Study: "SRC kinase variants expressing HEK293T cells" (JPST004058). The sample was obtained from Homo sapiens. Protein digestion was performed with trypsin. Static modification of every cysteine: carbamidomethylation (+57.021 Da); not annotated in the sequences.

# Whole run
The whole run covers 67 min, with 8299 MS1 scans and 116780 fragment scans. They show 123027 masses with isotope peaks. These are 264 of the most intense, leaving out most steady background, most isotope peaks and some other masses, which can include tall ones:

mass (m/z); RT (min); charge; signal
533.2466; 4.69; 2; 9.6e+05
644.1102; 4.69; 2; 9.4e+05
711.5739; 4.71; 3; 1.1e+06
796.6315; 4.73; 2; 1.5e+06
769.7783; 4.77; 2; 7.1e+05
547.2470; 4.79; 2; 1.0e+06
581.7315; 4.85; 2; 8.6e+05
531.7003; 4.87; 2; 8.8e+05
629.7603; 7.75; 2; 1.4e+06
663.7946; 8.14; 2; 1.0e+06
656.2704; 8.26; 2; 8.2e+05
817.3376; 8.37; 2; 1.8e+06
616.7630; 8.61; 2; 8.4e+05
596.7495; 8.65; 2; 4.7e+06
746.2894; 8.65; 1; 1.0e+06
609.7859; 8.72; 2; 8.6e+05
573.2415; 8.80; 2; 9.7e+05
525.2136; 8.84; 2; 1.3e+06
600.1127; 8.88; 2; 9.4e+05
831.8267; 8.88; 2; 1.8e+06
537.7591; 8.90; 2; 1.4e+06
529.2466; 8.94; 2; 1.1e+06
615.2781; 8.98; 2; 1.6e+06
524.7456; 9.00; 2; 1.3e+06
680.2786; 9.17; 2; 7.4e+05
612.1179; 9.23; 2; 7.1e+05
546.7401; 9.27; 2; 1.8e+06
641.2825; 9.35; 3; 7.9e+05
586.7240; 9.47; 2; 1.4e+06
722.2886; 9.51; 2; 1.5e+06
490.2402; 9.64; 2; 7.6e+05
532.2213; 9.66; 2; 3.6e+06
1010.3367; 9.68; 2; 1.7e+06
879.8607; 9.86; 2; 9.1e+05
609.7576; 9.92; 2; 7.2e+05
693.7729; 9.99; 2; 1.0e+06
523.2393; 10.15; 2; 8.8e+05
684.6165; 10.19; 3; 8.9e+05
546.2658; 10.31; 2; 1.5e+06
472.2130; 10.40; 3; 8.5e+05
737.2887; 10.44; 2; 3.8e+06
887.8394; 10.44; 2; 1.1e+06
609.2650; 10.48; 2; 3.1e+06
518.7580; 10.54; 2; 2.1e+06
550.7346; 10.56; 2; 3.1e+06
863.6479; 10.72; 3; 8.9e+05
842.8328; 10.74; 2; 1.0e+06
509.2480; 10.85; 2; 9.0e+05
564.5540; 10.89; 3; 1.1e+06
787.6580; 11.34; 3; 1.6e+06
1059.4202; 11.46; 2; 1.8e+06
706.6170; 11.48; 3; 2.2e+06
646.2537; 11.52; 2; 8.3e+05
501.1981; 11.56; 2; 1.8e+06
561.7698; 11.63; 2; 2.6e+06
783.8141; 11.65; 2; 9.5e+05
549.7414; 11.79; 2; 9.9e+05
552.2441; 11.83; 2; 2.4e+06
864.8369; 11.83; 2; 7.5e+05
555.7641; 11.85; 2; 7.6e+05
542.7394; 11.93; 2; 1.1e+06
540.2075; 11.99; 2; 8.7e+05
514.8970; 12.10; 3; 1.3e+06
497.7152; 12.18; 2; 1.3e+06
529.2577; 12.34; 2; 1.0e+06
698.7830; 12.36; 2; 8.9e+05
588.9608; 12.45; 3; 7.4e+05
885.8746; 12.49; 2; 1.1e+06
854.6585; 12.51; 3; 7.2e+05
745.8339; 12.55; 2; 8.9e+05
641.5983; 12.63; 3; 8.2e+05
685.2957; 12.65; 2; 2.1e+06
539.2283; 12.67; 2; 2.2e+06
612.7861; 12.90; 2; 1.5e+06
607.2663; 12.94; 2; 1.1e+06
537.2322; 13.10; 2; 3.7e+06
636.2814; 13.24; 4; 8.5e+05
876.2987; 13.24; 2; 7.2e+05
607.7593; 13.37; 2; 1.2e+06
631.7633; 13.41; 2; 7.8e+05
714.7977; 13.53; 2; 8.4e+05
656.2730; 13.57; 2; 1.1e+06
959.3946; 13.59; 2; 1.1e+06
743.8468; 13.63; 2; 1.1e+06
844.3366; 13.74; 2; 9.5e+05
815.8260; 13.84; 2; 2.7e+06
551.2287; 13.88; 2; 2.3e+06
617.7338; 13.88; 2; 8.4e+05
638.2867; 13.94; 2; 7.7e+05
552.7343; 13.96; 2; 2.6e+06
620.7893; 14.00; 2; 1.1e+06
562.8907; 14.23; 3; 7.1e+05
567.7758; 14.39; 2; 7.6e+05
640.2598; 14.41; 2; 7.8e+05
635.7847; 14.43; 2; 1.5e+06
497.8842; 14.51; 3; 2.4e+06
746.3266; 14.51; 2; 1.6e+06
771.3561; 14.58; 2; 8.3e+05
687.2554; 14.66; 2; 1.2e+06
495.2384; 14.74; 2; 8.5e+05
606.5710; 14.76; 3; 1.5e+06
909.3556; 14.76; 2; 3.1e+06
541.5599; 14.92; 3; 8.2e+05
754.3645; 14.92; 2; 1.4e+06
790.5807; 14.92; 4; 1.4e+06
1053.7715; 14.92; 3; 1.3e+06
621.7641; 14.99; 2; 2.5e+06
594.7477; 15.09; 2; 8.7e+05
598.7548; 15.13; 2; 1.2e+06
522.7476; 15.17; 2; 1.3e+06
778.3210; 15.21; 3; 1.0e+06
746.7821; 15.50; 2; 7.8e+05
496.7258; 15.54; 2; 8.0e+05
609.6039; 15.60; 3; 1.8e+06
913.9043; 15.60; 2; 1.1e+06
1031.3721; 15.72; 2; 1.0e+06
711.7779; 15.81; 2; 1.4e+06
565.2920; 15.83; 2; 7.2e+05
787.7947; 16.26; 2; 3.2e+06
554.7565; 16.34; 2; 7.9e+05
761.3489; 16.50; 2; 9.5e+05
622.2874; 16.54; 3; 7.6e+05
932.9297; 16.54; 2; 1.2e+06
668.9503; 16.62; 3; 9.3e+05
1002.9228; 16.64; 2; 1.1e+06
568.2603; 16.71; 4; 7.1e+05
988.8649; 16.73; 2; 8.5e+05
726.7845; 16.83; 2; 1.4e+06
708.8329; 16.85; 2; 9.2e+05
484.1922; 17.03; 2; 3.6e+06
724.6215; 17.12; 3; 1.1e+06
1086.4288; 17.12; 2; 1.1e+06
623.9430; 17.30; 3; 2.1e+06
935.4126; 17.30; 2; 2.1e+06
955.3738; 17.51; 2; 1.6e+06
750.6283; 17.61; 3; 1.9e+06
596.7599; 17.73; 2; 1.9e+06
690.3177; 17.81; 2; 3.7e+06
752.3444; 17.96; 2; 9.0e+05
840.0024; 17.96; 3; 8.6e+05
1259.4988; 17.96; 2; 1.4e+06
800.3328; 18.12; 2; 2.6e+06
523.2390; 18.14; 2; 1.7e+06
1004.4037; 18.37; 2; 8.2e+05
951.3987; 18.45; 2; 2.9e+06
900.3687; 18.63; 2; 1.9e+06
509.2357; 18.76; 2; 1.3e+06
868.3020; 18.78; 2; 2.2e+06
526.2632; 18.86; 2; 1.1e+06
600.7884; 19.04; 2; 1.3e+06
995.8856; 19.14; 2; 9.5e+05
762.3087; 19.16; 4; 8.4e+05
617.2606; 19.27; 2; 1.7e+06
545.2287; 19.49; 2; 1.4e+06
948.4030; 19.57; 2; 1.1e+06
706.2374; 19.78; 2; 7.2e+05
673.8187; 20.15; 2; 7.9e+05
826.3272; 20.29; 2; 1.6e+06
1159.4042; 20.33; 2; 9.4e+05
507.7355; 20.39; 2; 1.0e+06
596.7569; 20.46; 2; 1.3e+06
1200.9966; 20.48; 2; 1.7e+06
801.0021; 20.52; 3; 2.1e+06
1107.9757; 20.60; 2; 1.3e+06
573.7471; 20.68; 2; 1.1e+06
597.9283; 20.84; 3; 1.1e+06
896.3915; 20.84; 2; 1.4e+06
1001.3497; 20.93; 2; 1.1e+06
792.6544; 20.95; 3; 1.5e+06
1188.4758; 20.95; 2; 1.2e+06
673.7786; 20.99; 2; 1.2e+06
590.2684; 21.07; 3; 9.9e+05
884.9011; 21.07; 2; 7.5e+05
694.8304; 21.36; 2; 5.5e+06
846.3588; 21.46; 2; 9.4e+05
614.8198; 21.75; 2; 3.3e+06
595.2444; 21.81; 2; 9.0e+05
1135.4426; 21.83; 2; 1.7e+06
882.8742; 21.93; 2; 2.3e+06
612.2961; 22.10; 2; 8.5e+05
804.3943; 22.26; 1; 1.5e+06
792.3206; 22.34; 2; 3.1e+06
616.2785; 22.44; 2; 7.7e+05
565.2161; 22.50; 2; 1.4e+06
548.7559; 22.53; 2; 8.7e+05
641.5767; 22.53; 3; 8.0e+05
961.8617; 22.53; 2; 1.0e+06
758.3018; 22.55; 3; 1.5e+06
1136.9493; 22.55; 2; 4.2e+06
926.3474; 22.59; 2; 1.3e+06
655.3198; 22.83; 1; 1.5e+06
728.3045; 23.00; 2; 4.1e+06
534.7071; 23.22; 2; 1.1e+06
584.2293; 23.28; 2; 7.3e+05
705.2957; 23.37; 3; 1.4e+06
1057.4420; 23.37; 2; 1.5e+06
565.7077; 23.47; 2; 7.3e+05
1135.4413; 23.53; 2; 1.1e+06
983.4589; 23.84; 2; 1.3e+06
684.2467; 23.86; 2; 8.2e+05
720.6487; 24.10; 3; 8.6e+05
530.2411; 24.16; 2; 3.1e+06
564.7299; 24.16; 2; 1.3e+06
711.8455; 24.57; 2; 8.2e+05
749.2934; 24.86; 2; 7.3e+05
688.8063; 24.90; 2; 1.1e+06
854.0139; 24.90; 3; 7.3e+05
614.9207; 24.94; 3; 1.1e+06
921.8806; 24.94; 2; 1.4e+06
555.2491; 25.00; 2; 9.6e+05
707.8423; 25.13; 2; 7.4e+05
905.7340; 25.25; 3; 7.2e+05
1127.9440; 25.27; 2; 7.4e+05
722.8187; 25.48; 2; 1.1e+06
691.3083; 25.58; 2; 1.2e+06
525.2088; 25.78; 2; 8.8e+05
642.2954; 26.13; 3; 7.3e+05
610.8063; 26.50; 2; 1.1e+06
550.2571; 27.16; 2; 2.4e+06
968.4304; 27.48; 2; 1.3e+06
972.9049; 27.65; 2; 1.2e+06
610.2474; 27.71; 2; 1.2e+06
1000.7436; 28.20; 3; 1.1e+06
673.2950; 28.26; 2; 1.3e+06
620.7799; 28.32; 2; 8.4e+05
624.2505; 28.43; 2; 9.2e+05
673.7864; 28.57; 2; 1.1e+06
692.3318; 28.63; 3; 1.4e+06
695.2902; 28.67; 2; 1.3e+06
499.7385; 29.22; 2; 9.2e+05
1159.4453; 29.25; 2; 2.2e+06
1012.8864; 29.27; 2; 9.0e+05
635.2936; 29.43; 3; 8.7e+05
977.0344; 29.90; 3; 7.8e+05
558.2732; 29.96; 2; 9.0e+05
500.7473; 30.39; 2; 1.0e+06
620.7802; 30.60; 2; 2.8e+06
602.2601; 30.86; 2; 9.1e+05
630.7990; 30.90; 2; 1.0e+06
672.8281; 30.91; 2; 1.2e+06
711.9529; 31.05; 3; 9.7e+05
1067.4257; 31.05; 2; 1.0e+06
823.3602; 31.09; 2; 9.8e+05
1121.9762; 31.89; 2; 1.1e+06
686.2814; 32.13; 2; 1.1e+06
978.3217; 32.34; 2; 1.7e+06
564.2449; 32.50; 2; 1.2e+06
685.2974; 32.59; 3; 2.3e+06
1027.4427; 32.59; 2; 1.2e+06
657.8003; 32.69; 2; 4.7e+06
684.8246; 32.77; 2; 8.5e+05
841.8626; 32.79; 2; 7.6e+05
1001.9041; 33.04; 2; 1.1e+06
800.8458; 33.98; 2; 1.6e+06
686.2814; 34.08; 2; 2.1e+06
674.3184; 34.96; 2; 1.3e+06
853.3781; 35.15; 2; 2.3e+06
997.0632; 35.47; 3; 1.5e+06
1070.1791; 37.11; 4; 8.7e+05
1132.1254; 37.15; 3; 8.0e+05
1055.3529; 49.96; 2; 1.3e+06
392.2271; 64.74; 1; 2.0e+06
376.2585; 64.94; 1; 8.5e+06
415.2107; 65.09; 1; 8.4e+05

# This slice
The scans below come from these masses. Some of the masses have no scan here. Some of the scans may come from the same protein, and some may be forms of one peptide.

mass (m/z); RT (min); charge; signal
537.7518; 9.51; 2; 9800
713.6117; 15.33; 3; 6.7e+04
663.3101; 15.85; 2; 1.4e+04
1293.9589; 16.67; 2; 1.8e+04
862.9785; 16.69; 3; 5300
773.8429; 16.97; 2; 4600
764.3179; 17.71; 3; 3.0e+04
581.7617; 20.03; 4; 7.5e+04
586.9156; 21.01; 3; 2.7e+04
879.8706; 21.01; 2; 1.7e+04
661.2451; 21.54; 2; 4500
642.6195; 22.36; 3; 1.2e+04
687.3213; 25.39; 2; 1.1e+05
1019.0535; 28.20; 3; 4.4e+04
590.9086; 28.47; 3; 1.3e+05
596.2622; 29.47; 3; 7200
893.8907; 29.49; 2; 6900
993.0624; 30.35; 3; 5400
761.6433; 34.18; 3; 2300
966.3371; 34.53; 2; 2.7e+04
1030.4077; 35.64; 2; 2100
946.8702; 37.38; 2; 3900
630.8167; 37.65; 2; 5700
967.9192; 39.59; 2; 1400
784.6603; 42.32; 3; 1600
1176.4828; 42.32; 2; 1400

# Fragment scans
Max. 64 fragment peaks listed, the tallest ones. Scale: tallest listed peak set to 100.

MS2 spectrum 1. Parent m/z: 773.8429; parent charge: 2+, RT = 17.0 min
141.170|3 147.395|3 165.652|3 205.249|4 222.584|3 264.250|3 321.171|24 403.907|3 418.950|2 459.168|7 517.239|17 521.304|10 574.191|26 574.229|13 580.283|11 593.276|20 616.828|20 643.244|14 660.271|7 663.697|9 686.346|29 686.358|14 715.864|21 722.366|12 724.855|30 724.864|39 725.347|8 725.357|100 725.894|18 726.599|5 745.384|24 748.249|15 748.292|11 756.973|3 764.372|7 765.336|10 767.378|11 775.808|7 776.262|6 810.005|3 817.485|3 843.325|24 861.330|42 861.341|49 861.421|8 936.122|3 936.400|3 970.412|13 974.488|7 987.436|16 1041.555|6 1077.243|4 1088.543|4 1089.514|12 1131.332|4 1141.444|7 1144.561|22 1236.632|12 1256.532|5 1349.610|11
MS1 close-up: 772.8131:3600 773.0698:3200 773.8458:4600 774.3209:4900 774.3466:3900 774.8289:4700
Peak annotations:
686.346: y7
1088.543: y11
459.168: b3 +KY(+79.97)S
574.191: b4 +D
748.249: b6 +SS
861.341: b7 +L
1256.532: b11
843.325: b7-H2O
724.855: prec-H3PO4++
765.336: prec-NH3++
Plausible peptides:
1. KY(+79.97)SDSSLPPSNSGK [high]

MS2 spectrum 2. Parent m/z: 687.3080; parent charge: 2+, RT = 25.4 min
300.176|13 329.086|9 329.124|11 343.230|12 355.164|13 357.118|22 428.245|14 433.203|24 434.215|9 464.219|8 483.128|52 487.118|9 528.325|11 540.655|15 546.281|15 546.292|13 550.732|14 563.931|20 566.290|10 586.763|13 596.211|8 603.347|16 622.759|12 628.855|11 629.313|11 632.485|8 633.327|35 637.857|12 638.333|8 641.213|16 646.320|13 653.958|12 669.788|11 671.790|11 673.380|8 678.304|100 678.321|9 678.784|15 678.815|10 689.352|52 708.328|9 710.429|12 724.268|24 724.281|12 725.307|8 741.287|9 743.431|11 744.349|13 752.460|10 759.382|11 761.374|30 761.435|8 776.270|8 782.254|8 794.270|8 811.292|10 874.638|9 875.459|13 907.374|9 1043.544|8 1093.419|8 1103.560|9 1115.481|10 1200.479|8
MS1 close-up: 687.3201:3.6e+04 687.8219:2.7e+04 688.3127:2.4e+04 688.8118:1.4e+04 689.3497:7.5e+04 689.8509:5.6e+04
Peak annotations:
433.203: y3 +EER
546.292: y4 +I
633.327: y5 +S
761.374: y6 +Q
741.287: b5
744.349: y6-NH3
550.732: y8-NH3++
483.128: b3-NH3
596.211: b4-NH3
724.268: b5-NH3
811.292: b6-NH3
678.304: prec-H2O++
678.784: prec-NH3++
Plausible peptides:
1. QQY(+79.97)LQSIEER [high]

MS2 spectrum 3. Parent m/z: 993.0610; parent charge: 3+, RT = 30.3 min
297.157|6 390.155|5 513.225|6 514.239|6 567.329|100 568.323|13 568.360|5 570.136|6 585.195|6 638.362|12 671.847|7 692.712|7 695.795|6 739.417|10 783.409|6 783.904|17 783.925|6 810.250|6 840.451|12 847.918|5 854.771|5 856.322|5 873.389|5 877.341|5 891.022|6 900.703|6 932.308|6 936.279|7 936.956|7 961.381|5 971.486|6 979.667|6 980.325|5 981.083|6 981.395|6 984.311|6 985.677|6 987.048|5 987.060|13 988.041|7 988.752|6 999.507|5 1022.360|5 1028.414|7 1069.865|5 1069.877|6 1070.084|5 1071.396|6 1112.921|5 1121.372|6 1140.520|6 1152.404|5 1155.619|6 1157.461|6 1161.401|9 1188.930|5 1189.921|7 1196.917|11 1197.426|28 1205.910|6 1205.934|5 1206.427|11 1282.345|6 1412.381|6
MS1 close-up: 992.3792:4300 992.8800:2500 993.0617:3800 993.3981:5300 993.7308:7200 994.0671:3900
Peak annotations:
567.329: y5
638.362: y6 +A
739.417: y7 +T
840.451: y8 +T
783.409: y16++
847.918: y17++ +E
1412.381: b10
987.060: prec-H2O+++
297.157: int. PQA
Plausible peptides:
1. MCY(+79.97)QCESEDEPQADGSGLTTAPPTPR [low]

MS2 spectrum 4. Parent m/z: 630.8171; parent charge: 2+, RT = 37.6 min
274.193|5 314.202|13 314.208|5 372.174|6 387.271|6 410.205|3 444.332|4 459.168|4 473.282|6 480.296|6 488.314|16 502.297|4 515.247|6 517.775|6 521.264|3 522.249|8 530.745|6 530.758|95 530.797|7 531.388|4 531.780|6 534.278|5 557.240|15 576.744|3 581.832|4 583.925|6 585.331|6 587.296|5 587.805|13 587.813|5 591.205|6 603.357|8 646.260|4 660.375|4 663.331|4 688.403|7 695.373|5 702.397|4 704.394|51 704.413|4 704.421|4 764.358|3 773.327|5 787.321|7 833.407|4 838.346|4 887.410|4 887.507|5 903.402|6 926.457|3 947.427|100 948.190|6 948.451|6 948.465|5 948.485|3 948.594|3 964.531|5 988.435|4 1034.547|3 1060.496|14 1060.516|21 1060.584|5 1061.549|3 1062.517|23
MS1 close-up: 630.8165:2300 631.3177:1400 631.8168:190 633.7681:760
Peak annotations:
387.271: y3 +LVR
488.314: y4 +T
603.357: y5 +D
704.394: y6 +T
947.427: y7 +Y(+79.97)
1060.516: y8 +I
530.758: y8++
587.296: y9++ +L
314.208: b3 +SLI
557.240: b4 +Y(+79.97)
773.327: b6 +TD
585.331: y5-H2O
522.249: y8-NH3++
581.832: prec-H3PO4++
Plausible peptides:
1. SLIY(+79.97)TDTLVR [very high]

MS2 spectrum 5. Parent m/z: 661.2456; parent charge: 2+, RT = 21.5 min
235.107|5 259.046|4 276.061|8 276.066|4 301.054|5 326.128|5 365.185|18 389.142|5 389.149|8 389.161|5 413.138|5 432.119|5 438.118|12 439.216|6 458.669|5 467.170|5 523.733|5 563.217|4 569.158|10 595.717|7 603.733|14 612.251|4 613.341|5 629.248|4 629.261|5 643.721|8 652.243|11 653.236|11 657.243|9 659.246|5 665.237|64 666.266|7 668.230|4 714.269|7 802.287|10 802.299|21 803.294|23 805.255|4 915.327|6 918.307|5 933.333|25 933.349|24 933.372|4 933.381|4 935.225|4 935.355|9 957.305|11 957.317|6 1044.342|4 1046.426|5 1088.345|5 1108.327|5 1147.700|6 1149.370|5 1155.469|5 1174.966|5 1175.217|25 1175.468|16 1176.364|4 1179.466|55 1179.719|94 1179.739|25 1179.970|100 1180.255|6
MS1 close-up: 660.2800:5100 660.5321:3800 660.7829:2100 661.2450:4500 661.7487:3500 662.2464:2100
Peak annotations:
365.185: y3 +MSK
665.237: y5 +GY(+79.97)
802.299: y6 +H
933.333: y7 +M
467.170: y7++
1046.426: y8 +I
603.733: y9++ +C
276.066: b2 +DC
389.149: b3 +I
657.243: b5 +MH
714.269: b6 +G
957.305: b7 +Y(+79.97)
1088.345: b8 +M
915.327: y7-H2O
612.251: prec-H3PO4++
652.243: prec-H2O++
326.128: int. MHG
438.118: int. HGY(+79.97)
439.216: int. IMHG
569.158: int. MHGY(+79.97)
Plausible peptides:
1. DCIMHGY(+79.97)MSK [very high]

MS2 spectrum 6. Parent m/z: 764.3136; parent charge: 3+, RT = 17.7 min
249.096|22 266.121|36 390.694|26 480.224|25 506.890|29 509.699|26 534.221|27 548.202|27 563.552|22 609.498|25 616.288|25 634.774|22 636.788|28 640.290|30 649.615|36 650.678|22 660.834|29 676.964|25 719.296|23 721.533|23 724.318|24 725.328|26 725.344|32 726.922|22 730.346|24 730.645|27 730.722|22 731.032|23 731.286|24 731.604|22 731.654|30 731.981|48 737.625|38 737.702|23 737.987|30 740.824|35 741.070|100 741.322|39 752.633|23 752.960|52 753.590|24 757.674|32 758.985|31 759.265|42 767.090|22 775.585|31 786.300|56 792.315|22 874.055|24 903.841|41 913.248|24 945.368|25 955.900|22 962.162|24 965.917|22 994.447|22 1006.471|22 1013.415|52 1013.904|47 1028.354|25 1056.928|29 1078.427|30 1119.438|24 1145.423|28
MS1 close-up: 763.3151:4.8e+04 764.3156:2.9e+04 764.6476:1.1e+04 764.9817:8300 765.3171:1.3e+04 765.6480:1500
Peak annotations:
1119.438: y8
266.121: b2 +HQ
534.221: b4 +HM
786.300: b6 +HD
249.096: b2-NH3
Plausible peptides:
1. HQHMHDRDDLY(+79.97)AEQMER [high]

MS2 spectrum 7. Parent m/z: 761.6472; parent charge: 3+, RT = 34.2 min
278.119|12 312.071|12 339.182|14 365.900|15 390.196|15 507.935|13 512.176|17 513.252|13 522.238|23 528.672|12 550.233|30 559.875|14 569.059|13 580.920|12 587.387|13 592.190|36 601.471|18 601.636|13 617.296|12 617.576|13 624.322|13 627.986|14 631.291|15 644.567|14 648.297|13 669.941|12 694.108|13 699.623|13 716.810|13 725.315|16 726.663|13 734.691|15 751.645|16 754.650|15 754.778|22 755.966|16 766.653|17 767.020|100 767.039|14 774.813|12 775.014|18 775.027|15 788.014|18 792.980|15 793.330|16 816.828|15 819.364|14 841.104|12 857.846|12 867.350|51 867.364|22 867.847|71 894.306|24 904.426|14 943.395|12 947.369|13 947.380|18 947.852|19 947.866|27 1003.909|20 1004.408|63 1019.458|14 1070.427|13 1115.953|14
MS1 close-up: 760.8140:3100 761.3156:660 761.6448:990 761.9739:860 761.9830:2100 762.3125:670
Peak annotations:
894.306: y7
512.176: y8++ +E
592.190: y9++ +C
754.778: y12++ +PDL
867.350: y14++ +PK
947.369: y15++ +C
1003.909: y16++ +L
390.196: b3 +FEL
550.233: b4 +C
816.828: b12++
522.238: a4
755.966: prec-NH3+++
867.847: y14++ isotope
947.866: y15++ isotope
Plausible peptides:
1. FELCPKPDLCEY(+79.97)GDACTK [high]

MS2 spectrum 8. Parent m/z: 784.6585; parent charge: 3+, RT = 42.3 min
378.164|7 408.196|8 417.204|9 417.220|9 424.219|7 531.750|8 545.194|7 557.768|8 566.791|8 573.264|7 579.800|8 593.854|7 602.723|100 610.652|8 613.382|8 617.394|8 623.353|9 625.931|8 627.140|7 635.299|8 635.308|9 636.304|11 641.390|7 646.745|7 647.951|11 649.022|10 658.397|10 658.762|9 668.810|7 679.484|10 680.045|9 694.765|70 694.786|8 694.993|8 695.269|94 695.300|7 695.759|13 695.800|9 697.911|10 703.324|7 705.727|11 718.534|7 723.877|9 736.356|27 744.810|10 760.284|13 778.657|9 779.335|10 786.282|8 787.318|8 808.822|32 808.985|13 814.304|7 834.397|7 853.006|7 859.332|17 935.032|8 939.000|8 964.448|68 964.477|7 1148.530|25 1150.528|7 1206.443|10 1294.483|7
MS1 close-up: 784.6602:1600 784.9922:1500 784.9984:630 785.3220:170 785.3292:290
Peak annotations:
602.723: y8++
694.765: y10++ +PS
760.284: y11++ +M
808.822: y12++ +P
859.332: y13++ +T
635.308: b5
736.356: b6 +T
417.204: b7++ +P
964.448: b8 +M
1148.530: b10 +PS
744.810: b12++ +PY(+79.97)
545.194: y7-H2O++
408.196: b7-H2O++
778.657: prec-H2O+++
378.164: int. ETF
695.269: y10++ isotope
Plausible peptides:
1. KEETFTPMPSPY(+79.97)Y(+79.97)MELTK [high]

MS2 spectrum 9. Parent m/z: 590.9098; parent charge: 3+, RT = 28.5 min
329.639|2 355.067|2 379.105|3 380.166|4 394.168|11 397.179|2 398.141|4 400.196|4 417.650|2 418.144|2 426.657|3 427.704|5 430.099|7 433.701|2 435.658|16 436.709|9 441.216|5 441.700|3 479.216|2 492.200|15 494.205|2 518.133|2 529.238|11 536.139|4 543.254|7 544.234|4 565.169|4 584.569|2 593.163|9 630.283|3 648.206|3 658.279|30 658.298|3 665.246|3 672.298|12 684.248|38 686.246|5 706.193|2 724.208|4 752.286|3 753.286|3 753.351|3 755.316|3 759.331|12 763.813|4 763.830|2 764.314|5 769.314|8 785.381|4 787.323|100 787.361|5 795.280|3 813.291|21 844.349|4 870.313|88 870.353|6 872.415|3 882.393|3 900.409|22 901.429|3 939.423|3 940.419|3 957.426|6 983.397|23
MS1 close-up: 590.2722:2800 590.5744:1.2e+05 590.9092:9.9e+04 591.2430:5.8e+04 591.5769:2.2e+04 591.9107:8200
Peak annotations:
441.216: y3 +YMK
684.248: y4 +Y(+79.97)
813.291: y5 +E
870.313: y6 +G
435.658: y6++
983.397: y7 +L
492.200: y7++
763.813: y11++
400.196: b3 +DQR
529.238: b4 +E
658.279: b5 +E
329.639: b5++
787.323: b6 +E
394.168: b6++
900.409: b7 +L
957.426: b8 +G
479.216: b8++
665.246: b10++ +EY(+79.97)
795.280: y5-H2O
398.141: y5-H2O++
426.657: y6-H2O++
769.314: b6-H2O
882.393: b7-H2O
441.700: b7-H2O++
939.423: b8-H2O
630.283: a5
759.331: a6
872.415: a7
584.569: prec-H2O+++
430.099: int. GEY(+79.97)
543.254: int. QREE
544.234: int. REEE
593.163: int. GEY(+79.97)Y
764.314: y11++ isotope
940.419: b8-H2O isotope
Plausible peptides:
1. DQREEELGEY(+79.97)YMK as its M+1 isotope [high]

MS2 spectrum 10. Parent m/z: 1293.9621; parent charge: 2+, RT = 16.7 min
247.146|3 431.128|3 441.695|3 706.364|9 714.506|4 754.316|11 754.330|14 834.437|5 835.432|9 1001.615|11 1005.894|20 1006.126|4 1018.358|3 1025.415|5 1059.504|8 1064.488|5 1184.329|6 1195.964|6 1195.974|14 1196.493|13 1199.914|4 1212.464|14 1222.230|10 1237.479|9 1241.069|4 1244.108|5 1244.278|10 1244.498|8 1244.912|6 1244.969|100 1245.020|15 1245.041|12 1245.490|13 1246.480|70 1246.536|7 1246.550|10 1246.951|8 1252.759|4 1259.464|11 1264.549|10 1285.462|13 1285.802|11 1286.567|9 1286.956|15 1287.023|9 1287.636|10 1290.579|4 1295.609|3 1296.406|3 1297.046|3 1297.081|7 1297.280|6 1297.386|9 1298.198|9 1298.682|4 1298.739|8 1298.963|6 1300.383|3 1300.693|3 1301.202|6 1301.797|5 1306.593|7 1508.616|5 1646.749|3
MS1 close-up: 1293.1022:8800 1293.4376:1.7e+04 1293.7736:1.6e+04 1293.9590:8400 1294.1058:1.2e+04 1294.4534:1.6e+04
Peak annotations:
706.364: y7
834.437: y8 +Q
1064.488: y10 +DD
1264.549: y12 +AE
1508.616: y14 +DE
1005.894: y18++
1246.550: y12-H2O
1296.406: b11-H3PO4
1244.969: prec-H3PO4++
1285.462: prec-NH3++
Plausible peptides:
1. LS(+79.97)S(+79.97)EDEEEDEAEDDQSEASGKK [high]

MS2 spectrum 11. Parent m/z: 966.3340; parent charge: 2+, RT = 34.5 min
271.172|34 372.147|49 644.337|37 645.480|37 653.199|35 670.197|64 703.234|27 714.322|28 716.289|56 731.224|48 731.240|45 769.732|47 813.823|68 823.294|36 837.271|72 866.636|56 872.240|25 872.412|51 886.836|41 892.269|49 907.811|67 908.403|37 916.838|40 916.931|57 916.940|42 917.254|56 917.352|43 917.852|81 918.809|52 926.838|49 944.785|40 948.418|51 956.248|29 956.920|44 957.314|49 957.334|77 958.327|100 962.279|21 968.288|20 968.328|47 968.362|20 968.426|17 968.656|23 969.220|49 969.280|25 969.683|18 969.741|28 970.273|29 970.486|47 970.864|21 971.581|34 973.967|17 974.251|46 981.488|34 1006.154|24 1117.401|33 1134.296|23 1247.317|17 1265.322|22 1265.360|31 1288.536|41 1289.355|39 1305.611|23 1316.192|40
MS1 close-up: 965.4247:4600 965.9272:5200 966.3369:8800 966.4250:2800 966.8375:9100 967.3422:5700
Peak annotations:
731.224: b5
974.251: b6 +Y(+79.97)
1134.296: b7 +C
1265.322: b8 +M
271.172: y2-NH3
956.248: b6-H2O
1247.317: b8-H2O
703.234: a5
917.352: prec-H3PO4++
957.334: prec-H2O++
917.852: prec-H3PO4++ isotope
Plausible peptides:
1. KDDY(+79.97)EY(+79.97)CMSEYLR [high]

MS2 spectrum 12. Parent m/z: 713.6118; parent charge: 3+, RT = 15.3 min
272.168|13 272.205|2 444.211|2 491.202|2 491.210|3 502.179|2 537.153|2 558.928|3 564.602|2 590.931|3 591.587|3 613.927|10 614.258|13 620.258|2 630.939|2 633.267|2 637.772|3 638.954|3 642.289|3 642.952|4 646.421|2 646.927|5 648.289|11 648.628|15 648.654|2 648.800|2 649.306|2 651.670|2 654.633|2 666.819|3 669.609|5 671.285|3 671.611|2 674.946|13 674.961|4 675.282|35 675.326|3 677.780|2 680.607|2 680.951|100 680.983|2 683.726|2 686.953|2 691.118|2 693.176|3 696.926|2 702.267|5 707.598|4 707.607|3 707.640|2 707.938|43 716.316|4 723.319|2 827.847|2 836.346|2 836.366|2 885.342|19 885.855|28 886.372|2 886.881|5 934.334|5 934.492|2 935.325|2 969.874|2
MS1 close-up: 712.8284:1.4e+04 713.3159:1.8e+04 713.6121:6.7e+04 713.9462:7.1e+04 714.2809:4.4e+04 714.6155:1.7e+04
Peak annotations:
272.168: y2 +PR
491.210: y7++
934.334: b14++
693.176: b6-NH3
885.342: b14-H3PO4++
680.951: prec-H3PO4+++
707.607: prec-H2O+++
707.938: prec-NH3+++
Plausible peptides:
1. NSS(+79.97)PEDRYEEQERS(+79.97)PR [very low]
2. NS(+79.97)SPEDRYEEQERS(+79.97)PR [very low]
3. NSSPEDRY(+79.97)EEQERS(+79.97)PR [very low]
The site of the modification is ambiguous.

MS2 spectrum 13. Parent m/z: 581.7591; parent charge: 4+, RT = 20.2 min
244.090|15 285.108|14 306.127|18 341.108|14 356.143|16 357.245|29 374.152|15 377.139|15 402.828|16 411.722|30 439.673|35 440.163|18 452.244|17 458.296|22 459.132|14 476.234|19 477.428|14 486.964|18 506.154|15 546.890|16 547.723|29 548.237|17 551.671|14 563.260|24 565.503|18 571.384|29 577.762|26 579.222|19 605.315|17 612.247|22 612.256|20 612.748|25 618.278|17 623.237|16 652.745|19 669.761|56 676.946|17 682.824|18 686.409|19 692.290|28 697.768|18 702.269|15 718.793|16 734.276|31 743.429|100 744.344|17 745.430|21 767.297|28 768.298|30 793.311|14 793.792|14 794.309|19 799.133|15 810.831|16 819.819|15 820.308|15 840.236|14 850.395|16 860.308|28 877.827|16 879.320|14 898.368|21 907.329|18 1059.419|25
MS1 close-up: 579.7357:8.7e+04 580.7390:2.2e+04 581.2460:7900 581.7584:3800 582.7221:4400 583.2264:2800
Peak annotations:
357.245: y3 +PIK
458.296: y4 +T
571.384: y5 +I
686.409: y6 +D
743.429: y7 +G
547.723: b8++
612.247: b9++ +E
669.761: b10++ +D
734.276: b11++ +E
819.819: b13++ +NG
793.311: y13-NH3++
612.748: b9++ isotope
Plausible peptides:
1. KRDHANY(+79.97)EEDENGDITPIK [very high]

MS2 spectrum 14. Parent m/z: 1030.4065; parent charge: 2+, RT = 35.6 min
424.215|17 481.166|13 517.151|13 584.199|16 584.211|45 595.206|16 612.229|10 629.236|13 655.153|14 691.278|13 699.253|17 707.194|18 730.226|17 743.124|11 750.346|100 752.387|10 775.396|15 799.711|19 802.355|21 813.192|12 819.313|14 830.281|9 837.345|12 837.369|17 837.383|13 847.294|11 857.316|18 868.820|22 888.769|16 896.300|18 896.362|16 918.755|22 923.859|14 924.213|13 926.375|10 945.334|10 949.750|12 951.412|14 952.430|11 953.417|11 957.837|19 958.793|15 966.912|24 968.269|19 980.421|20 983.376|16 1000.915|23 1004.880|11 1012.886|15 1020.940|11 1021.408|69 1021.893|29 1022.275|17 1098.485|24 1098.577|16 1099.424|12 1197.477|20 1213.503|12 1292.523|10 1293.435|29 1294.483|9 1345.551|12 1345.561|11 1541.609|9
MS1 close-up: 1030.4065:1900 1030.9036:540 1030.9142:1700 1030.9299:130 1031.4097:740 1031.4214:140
Peak annotations:
424.215: y3 +YNK
750.346: y6 +PND
837.369: y7 +S
951.412: y8 +N
1098.485: y9 +F
1213.503: y10 +D
629.236: b5
847.294: b7 +SM
830.281: b7-NH3
1293.435: b11-NH3
1021.408: prec-H2O++
1021.893: prec-NH3++
Plausible peptides:
1. QSY(+79.97)GLSMDFNSPNDYNK [low]
2. QSYGLS(+79.97)MDFNSPNDYNK [very low]
3. QS(+79.97)YGLSMDFNSPNDYNK [very low]
The site of the modification is ambiguous.

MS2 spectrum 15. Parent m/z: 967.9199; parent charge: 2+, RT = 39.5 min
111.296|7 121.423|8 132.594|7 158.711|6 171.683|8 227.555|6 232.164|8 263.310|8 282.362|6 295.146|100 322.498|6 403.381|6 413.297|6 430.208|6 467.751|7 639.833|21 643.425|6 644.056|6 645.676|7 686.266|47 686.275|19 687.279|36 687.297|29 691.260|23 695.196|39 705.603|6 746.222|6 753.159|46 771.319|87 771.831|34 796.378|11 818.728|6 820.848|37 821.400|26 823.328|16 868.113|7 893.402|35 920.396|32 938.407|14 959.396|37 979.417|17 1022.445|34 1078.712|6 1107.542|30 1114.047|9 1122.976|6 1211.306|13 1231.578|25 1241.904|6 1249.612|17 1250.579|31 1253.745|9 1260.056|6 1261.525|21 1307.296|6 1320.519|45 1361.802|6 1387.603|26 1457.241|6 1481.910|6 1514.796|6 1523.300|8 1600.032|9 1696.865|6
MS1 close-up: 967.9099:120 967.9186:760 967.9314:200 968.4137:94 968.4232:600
Peak annotations:
686.266: y5
771.319: y13++
820.848: y14++ +V
295.146: b2 +FF
893.402: b8
1022.445: b9 +E
1231.578: b11-H2O
959.396: prec-NH3++
Plausible peptides:
1. FFVGPEDTEINPGNY(+79.97)R [high]

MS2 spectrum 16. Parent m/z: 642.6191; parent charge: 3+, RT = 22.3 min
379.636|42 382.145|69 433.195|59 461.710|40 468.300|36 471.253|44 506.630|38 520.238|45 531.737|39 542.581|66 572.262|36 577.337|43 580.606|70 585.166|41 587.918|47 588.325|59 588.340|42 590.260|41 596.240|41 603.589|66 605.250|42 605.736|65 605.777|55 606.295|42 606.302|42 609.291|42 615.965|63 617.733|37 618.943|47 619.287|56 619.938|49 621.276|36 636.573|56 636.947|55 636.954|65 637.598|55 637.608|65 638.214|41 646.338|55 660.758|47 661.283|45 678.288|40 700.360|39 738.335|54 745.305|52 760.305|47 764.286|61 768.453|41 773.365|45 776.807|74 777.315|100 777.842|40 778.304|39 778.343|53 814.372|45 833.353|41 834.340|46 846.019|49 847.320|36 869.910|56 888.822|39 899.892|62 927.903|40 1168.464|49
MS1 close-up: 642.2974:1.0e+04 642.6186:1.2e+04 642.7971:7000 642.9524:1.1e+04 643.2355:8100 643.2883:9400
Peak annotations:
588.340: y5
777.842: y12++
927.903: y15++ +GDK
618.943: y15+++
606.302: b6
433.195: b8++ +MQ
605.250: b10++ +TY(+79.97)
776.807: b13++ +EVD
833.353: b14++ +L
471.253: y4-H2O
700.360: y6-NH3
596.240: b10-H2O++
660.758: b11-H2O++
636.947: prec-NH3+++
777.315: b13++ isotope
778.343: y12++ isotope
Plausible peptides:
1. AGDKPHMQTY(+79.97)EVDLNK [very high]

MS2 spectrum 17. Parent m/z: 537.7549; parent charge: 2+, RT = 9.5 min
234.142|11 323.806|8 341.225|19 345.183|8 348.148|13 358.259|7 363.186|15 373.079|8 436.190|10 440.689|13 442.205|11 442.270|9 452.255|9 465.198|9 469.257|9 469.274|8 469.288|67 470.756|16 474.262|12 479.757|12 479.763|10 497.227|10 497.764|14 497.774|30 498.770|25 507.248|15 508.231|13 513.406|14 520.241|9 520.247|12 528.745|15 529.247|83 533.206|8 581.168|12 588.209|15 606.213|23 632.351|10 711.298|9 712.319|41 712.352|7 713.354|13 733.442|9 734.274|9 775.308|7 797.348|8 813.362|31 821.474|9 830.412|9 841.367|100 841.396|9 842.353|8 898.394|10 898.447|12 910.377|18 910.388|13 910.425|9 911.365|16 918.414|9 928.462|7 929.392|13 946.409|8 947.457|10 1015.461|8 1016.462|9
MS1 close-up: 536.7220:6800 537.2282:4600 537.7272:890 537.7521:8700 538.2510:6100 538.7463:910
Peak annotations:
234.142: y2 +SK
363.186: y3 +E
606.213: y4 +Y(+79.97)
734.274: y5 +Q
918.414: y7 +LA
341.225: b3 +RLA
469.288: b4 +Q
712.319: b5 +Y(+79.97)
841.367: b6 +E
345.183: y3-H2O
588.209: y4-H2O
452.255: b4-NH3
348.148: b5-NH3++
910.377: b7-H2O
911.365: b7-NH3
813.362: a6
528.745: prec-H2O++
529.247: prec-NH3++
373.079: int. Y(+79.97)E
Plausible peptides:
1. RLAQY(+79.97)ESK [high]

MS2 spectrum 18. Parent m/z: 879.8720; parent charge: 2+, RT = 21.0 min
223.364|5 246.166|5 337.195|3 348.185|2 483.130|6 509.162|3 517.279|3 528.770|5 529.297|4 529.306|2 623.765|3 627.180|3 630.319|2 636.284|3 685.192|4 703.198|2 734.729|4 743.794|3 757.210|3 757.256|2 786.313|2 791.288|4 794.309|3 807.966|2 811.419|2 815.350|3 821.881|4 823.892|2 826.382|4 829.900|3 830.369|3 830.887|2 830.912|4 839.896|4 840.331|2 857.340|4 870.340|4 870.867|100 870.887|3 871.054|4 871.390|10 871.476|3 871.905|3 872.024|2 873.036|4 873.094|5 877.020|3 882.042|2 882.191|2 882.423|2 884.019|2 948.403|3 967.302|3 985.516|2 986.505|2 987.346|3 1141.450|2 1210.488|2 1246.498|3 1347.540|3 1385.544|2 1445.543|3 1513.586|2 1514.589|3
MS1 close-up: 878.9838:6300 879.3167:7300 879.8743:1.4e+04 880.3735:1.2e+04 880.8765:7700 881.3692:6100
Peak annotations:
517.279: y4
985.516: y8
528.770: y9++ +A
815.350: y13++
703.198: b5
1513.586: b12
483.130: b3-H2O
685.192: b5-H2O
757.210: b6-NH3
830.887: prec-H3PO4++
870.867: prec-H2O++
1514.589: b12 isotope
Plausible peptides:
1. EQY(+79.97)SDAPEEIRDAR [high]

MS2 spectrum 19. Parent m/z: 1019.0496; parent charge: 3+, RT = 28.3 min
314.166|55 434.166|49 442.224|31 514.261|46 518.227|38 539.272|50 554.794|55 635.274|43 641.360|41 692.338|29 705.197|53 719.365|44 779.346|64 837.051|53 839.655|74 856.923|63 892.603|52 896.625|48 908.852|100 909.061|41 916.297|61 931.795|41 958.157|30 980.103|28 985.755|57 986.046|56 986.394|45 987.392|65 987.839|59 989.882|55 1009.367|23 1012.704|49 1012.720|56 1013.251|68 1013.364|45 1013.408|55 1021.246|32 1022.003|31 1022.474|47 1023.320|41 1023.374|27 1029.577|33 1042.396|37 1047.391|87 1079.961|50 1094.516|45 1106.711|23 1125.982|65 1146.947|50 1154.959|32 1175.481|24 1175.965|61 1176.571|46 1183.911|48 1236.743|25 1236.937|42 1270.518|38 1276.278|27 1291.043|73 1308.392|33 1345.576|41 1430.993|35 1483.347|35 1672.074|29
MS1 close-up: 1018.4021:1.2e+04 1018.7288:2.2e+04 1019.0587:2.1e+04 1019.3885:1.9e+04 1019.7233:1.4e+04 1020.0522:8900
Peak annotations: no assignments
Plausible peptides: no reliable match

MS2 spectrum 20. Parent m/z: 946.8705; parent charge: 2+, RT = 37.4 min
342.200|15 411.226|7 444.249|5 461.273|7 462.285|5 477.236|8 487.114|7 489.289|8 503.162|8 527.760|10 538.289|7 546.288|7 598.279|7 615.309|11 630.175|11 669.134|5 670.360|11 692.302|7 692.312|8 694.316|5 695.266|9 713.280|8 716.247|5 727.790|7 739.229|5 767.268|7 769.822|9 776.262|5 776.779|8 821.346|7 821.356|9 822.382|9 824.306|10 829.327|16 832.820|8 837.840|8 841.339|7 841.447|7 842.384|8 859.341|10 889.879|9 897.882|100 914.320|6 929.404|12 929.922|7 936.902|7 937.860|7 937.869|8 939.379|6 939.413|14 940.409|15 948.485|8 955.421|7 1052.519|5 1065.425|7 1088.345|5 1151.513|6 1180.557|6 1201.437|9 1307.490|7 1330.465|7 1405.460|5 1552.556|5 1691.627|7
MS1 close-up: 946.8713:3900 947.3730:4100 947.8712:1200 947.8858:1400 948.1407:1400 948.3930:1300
Peak annotations:
692.312: y6
821.356: y7 +E
1065.425: y9 +DE
776.262: y13++
832.820: y14++ +L
342.200: b3 +IDL
546.288: b5 +FG
713.280: b6 +S(+79.97)
1201.437: b10
1330.465: b11 +E
767.268: y13-H2O++
824.306: y14-NH3++
841.339: y15-H3PO4++
615.309: b6-H3PO4
695.266: b6-H2O
897.882: prec-H3PO4++
937.860: prec-H2O++
503.162: int. DEEE
Plausible peptides:
1. IDLFGS(+79.97)DDEEESEEAK [very high]

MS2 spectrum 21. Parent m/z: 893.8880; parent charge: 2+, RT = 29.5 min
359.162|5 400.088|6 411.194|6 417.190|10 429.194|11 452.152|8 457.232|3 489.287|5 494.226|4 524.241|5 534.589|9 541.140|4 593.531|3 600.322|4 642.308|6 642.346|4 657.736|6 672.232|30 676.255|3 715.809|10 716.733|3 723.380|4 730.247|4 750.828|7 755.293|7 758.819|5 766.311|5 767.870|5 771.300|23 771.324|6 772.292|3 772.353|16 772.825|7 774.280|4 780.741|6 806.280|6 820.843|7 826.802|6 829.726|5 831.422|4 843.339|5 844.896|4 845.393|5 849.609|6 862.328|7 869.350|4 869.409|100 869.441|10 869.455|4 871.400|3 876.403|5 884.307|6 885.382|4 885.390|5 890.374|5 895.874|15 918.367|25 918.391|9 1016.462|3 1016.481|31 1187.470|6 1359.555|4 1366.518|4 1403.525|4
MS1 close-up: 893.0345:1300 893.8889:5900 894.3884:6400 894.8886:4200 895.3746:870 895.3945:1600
Peak annotations:
600.322: y6
772.353: y8 +GD
869.409: y9 +P
1016.481: y10 +F
772.825: y14++
429.194: b4
672.232: b5 +Y(+79.97)
771.300: b6 +V
918.367: b7 +F
1187.470: b10 +PGD
820.843: b15++
411.194: b4-H2O
890.374: a7
844.896: prec-H3PO4++
885.382: prec-NH3++
845.393: prec-H3PO4++ isotope
Plausible peptides:
1. LEDAY(+79.97)VFPGDGASHTK [very high]

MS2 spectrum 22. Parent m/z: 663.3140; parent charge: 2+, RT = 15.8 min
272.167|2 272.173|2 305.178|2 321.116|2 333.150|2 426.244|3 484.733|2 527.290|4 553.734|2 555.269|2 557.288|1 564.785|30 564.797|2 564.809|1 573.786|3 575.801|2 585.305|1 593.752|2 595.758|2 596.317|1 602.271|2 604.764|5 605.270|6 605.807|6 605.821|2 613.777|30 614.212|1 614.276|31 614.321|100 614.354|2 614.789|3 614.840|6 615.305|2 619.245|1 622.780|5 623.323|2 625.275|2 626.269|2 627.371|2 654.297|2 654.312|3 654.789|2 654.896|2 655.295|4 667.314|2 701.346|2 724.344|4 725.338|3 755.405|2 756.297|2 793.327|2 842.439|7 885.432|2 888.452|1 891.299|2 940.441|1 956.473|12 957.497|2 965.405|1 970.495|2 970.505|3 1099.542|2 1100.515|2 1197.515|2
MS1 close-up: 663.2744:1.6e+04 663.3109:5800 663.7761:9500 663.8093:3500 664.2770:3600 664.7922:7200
Peak annotations:
272.173: y2 +PR
625.275: y5 +SVS(+79.97)
724.344: y6 +V
1197.515: y10
602.271: b5
701.346: b6 +V
527.290: y5-H3PO4
755.405: y7-H3PO4
842.439: y8-H3PO4
970.495: y9-H3PO4
1099.542: y10-H3PO4
956.473: b9-H3PO4
614.321: prec-H3PO4++
654.297: prec-H2O++
654.789: prec-NH3++
Plausible peptides:
1. KEQSEVSVS(+79.97)PR [moderate]
2. KEQSEVS(+79.97)VSPR [very low]
The site of the modification is ambiguous.

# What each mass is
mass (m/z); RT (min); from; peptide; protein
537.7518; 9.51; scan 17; RLAQY(+79.97)ESK; EEF1B2
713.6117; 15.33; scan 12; NSS(+79.97)PEDRYEEQERS(+79.97)PR (only a guess); CWC22, if the peptide is right
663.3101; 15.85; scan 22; KEQSEVSVS(+79.97)PR (site uncertain); RSRC2
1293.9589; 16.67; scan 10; LS(+79.97)S(+79.97)EDEEEDEAEDDQSEASGKK; NGDN
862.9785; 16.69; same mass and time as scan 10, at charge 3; LS(+79.97)S(+79.97)EDEEEDEAEDDQSEASGKK; NGDN
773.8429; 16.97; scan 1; KY(+79.97)SDSSLPPSNSGK; ARID2
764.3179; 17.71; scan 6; HQHMHDRDDLY(+79.97)AEQMER; SUPT16H
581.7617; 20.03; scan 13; KRDHANY(+79.97)EEDENGDITPIK; MPHOSPH6
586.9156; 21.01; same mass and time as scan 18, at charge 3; EQY(+79.97)SDAPEEIRDAR; NGDN
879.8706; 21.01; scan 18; EQY(+79.97)SDAPEEIRDAR; NGDN
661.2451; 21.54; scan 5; DCIMHGY(+79.97)MSK; GRK2
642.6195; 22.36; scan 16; AGDKPHMQTY(+79.97)EVDLNK; SDHB
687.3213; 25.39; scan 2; QQY(+79.97)LQSIEER; SDHB
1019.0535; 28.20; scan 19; unknown; -
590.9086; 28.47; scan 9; DQREEELGEY(+79.97)YMK as its M+1 isotope; SUPT5H
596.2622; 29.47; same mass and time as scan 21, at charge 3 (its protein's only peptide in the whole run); LEDAY(+79.97)VFPGDGASHTK; POLR3H (rests on one peptide)
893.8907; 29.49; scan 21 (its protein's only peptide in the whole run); LEDAY(+79.97)VFPGDGASHTK; POLR3H (rests on one peptide)
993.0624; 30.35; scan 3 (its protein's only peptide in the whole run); MCY(+79.97)QCESEDEPQADGSGLTTAPPTPR (uncertain); VEZT, if the peptide is right (rests on one peptide)
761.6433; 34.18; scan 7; FELCPKPDLCEY(+79.97)GDACTK; HELZ2
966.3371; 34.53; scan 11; KDDY(+79.97)EY(+79.97)CMSEYLR; RABGGTB
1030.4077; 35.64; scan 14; QSY(+79.97)GLSMDFNSPNDYNK (site uncertain); ARID2
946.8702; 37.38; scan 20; IDLFGS(+79.97)DDEEESEEAK; EEF1B2
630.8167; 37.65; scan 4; SLIY(+79.97)TDTLVR; NHSL1
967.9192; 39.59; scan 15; FFVGPEDTEINPGNY(+79.97)R; PPIP5K2
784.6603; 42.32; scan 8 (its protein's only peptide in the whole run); KEETFTPMPSPY(+79.97)Y(+79.97)MELTK; GINS2 (rests on one peptide)
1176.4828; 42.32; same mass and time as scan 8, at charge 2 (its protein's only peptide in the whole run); KEETFTPMPSPY(+79.97)Y(+79.97)MELTK; GINS2 (rests on one peptide)

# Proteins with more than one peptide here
- Scans 1 and 14: 2 peptides of AT-rich interactive domain-containing protein 2 (ARID2, Q68CP9). These scans cover residues 144-160 and 1298-1311 of its 1835 residues.
- Scans 2 and 16: 2 peptides of Succinate dehydrogenase [ubiquinone] iron-sulfur subunit, mitochondrial (SDHB, P21912). These scans cover residues 52-67 and 168-177 of its 280 residues.
- Scans 10 and 18: 2 peptides of Neuroguidin (NGDN, Q8NEJ9). These scans cover residues 141-162 and 211-224 of its 315 residues.
- Scans 17 and 20: 2 peptides of Elongation factor 1-beta (EEF1B2, P24534). These scans cover residues 101-116 and 122-129 of its 225 residues.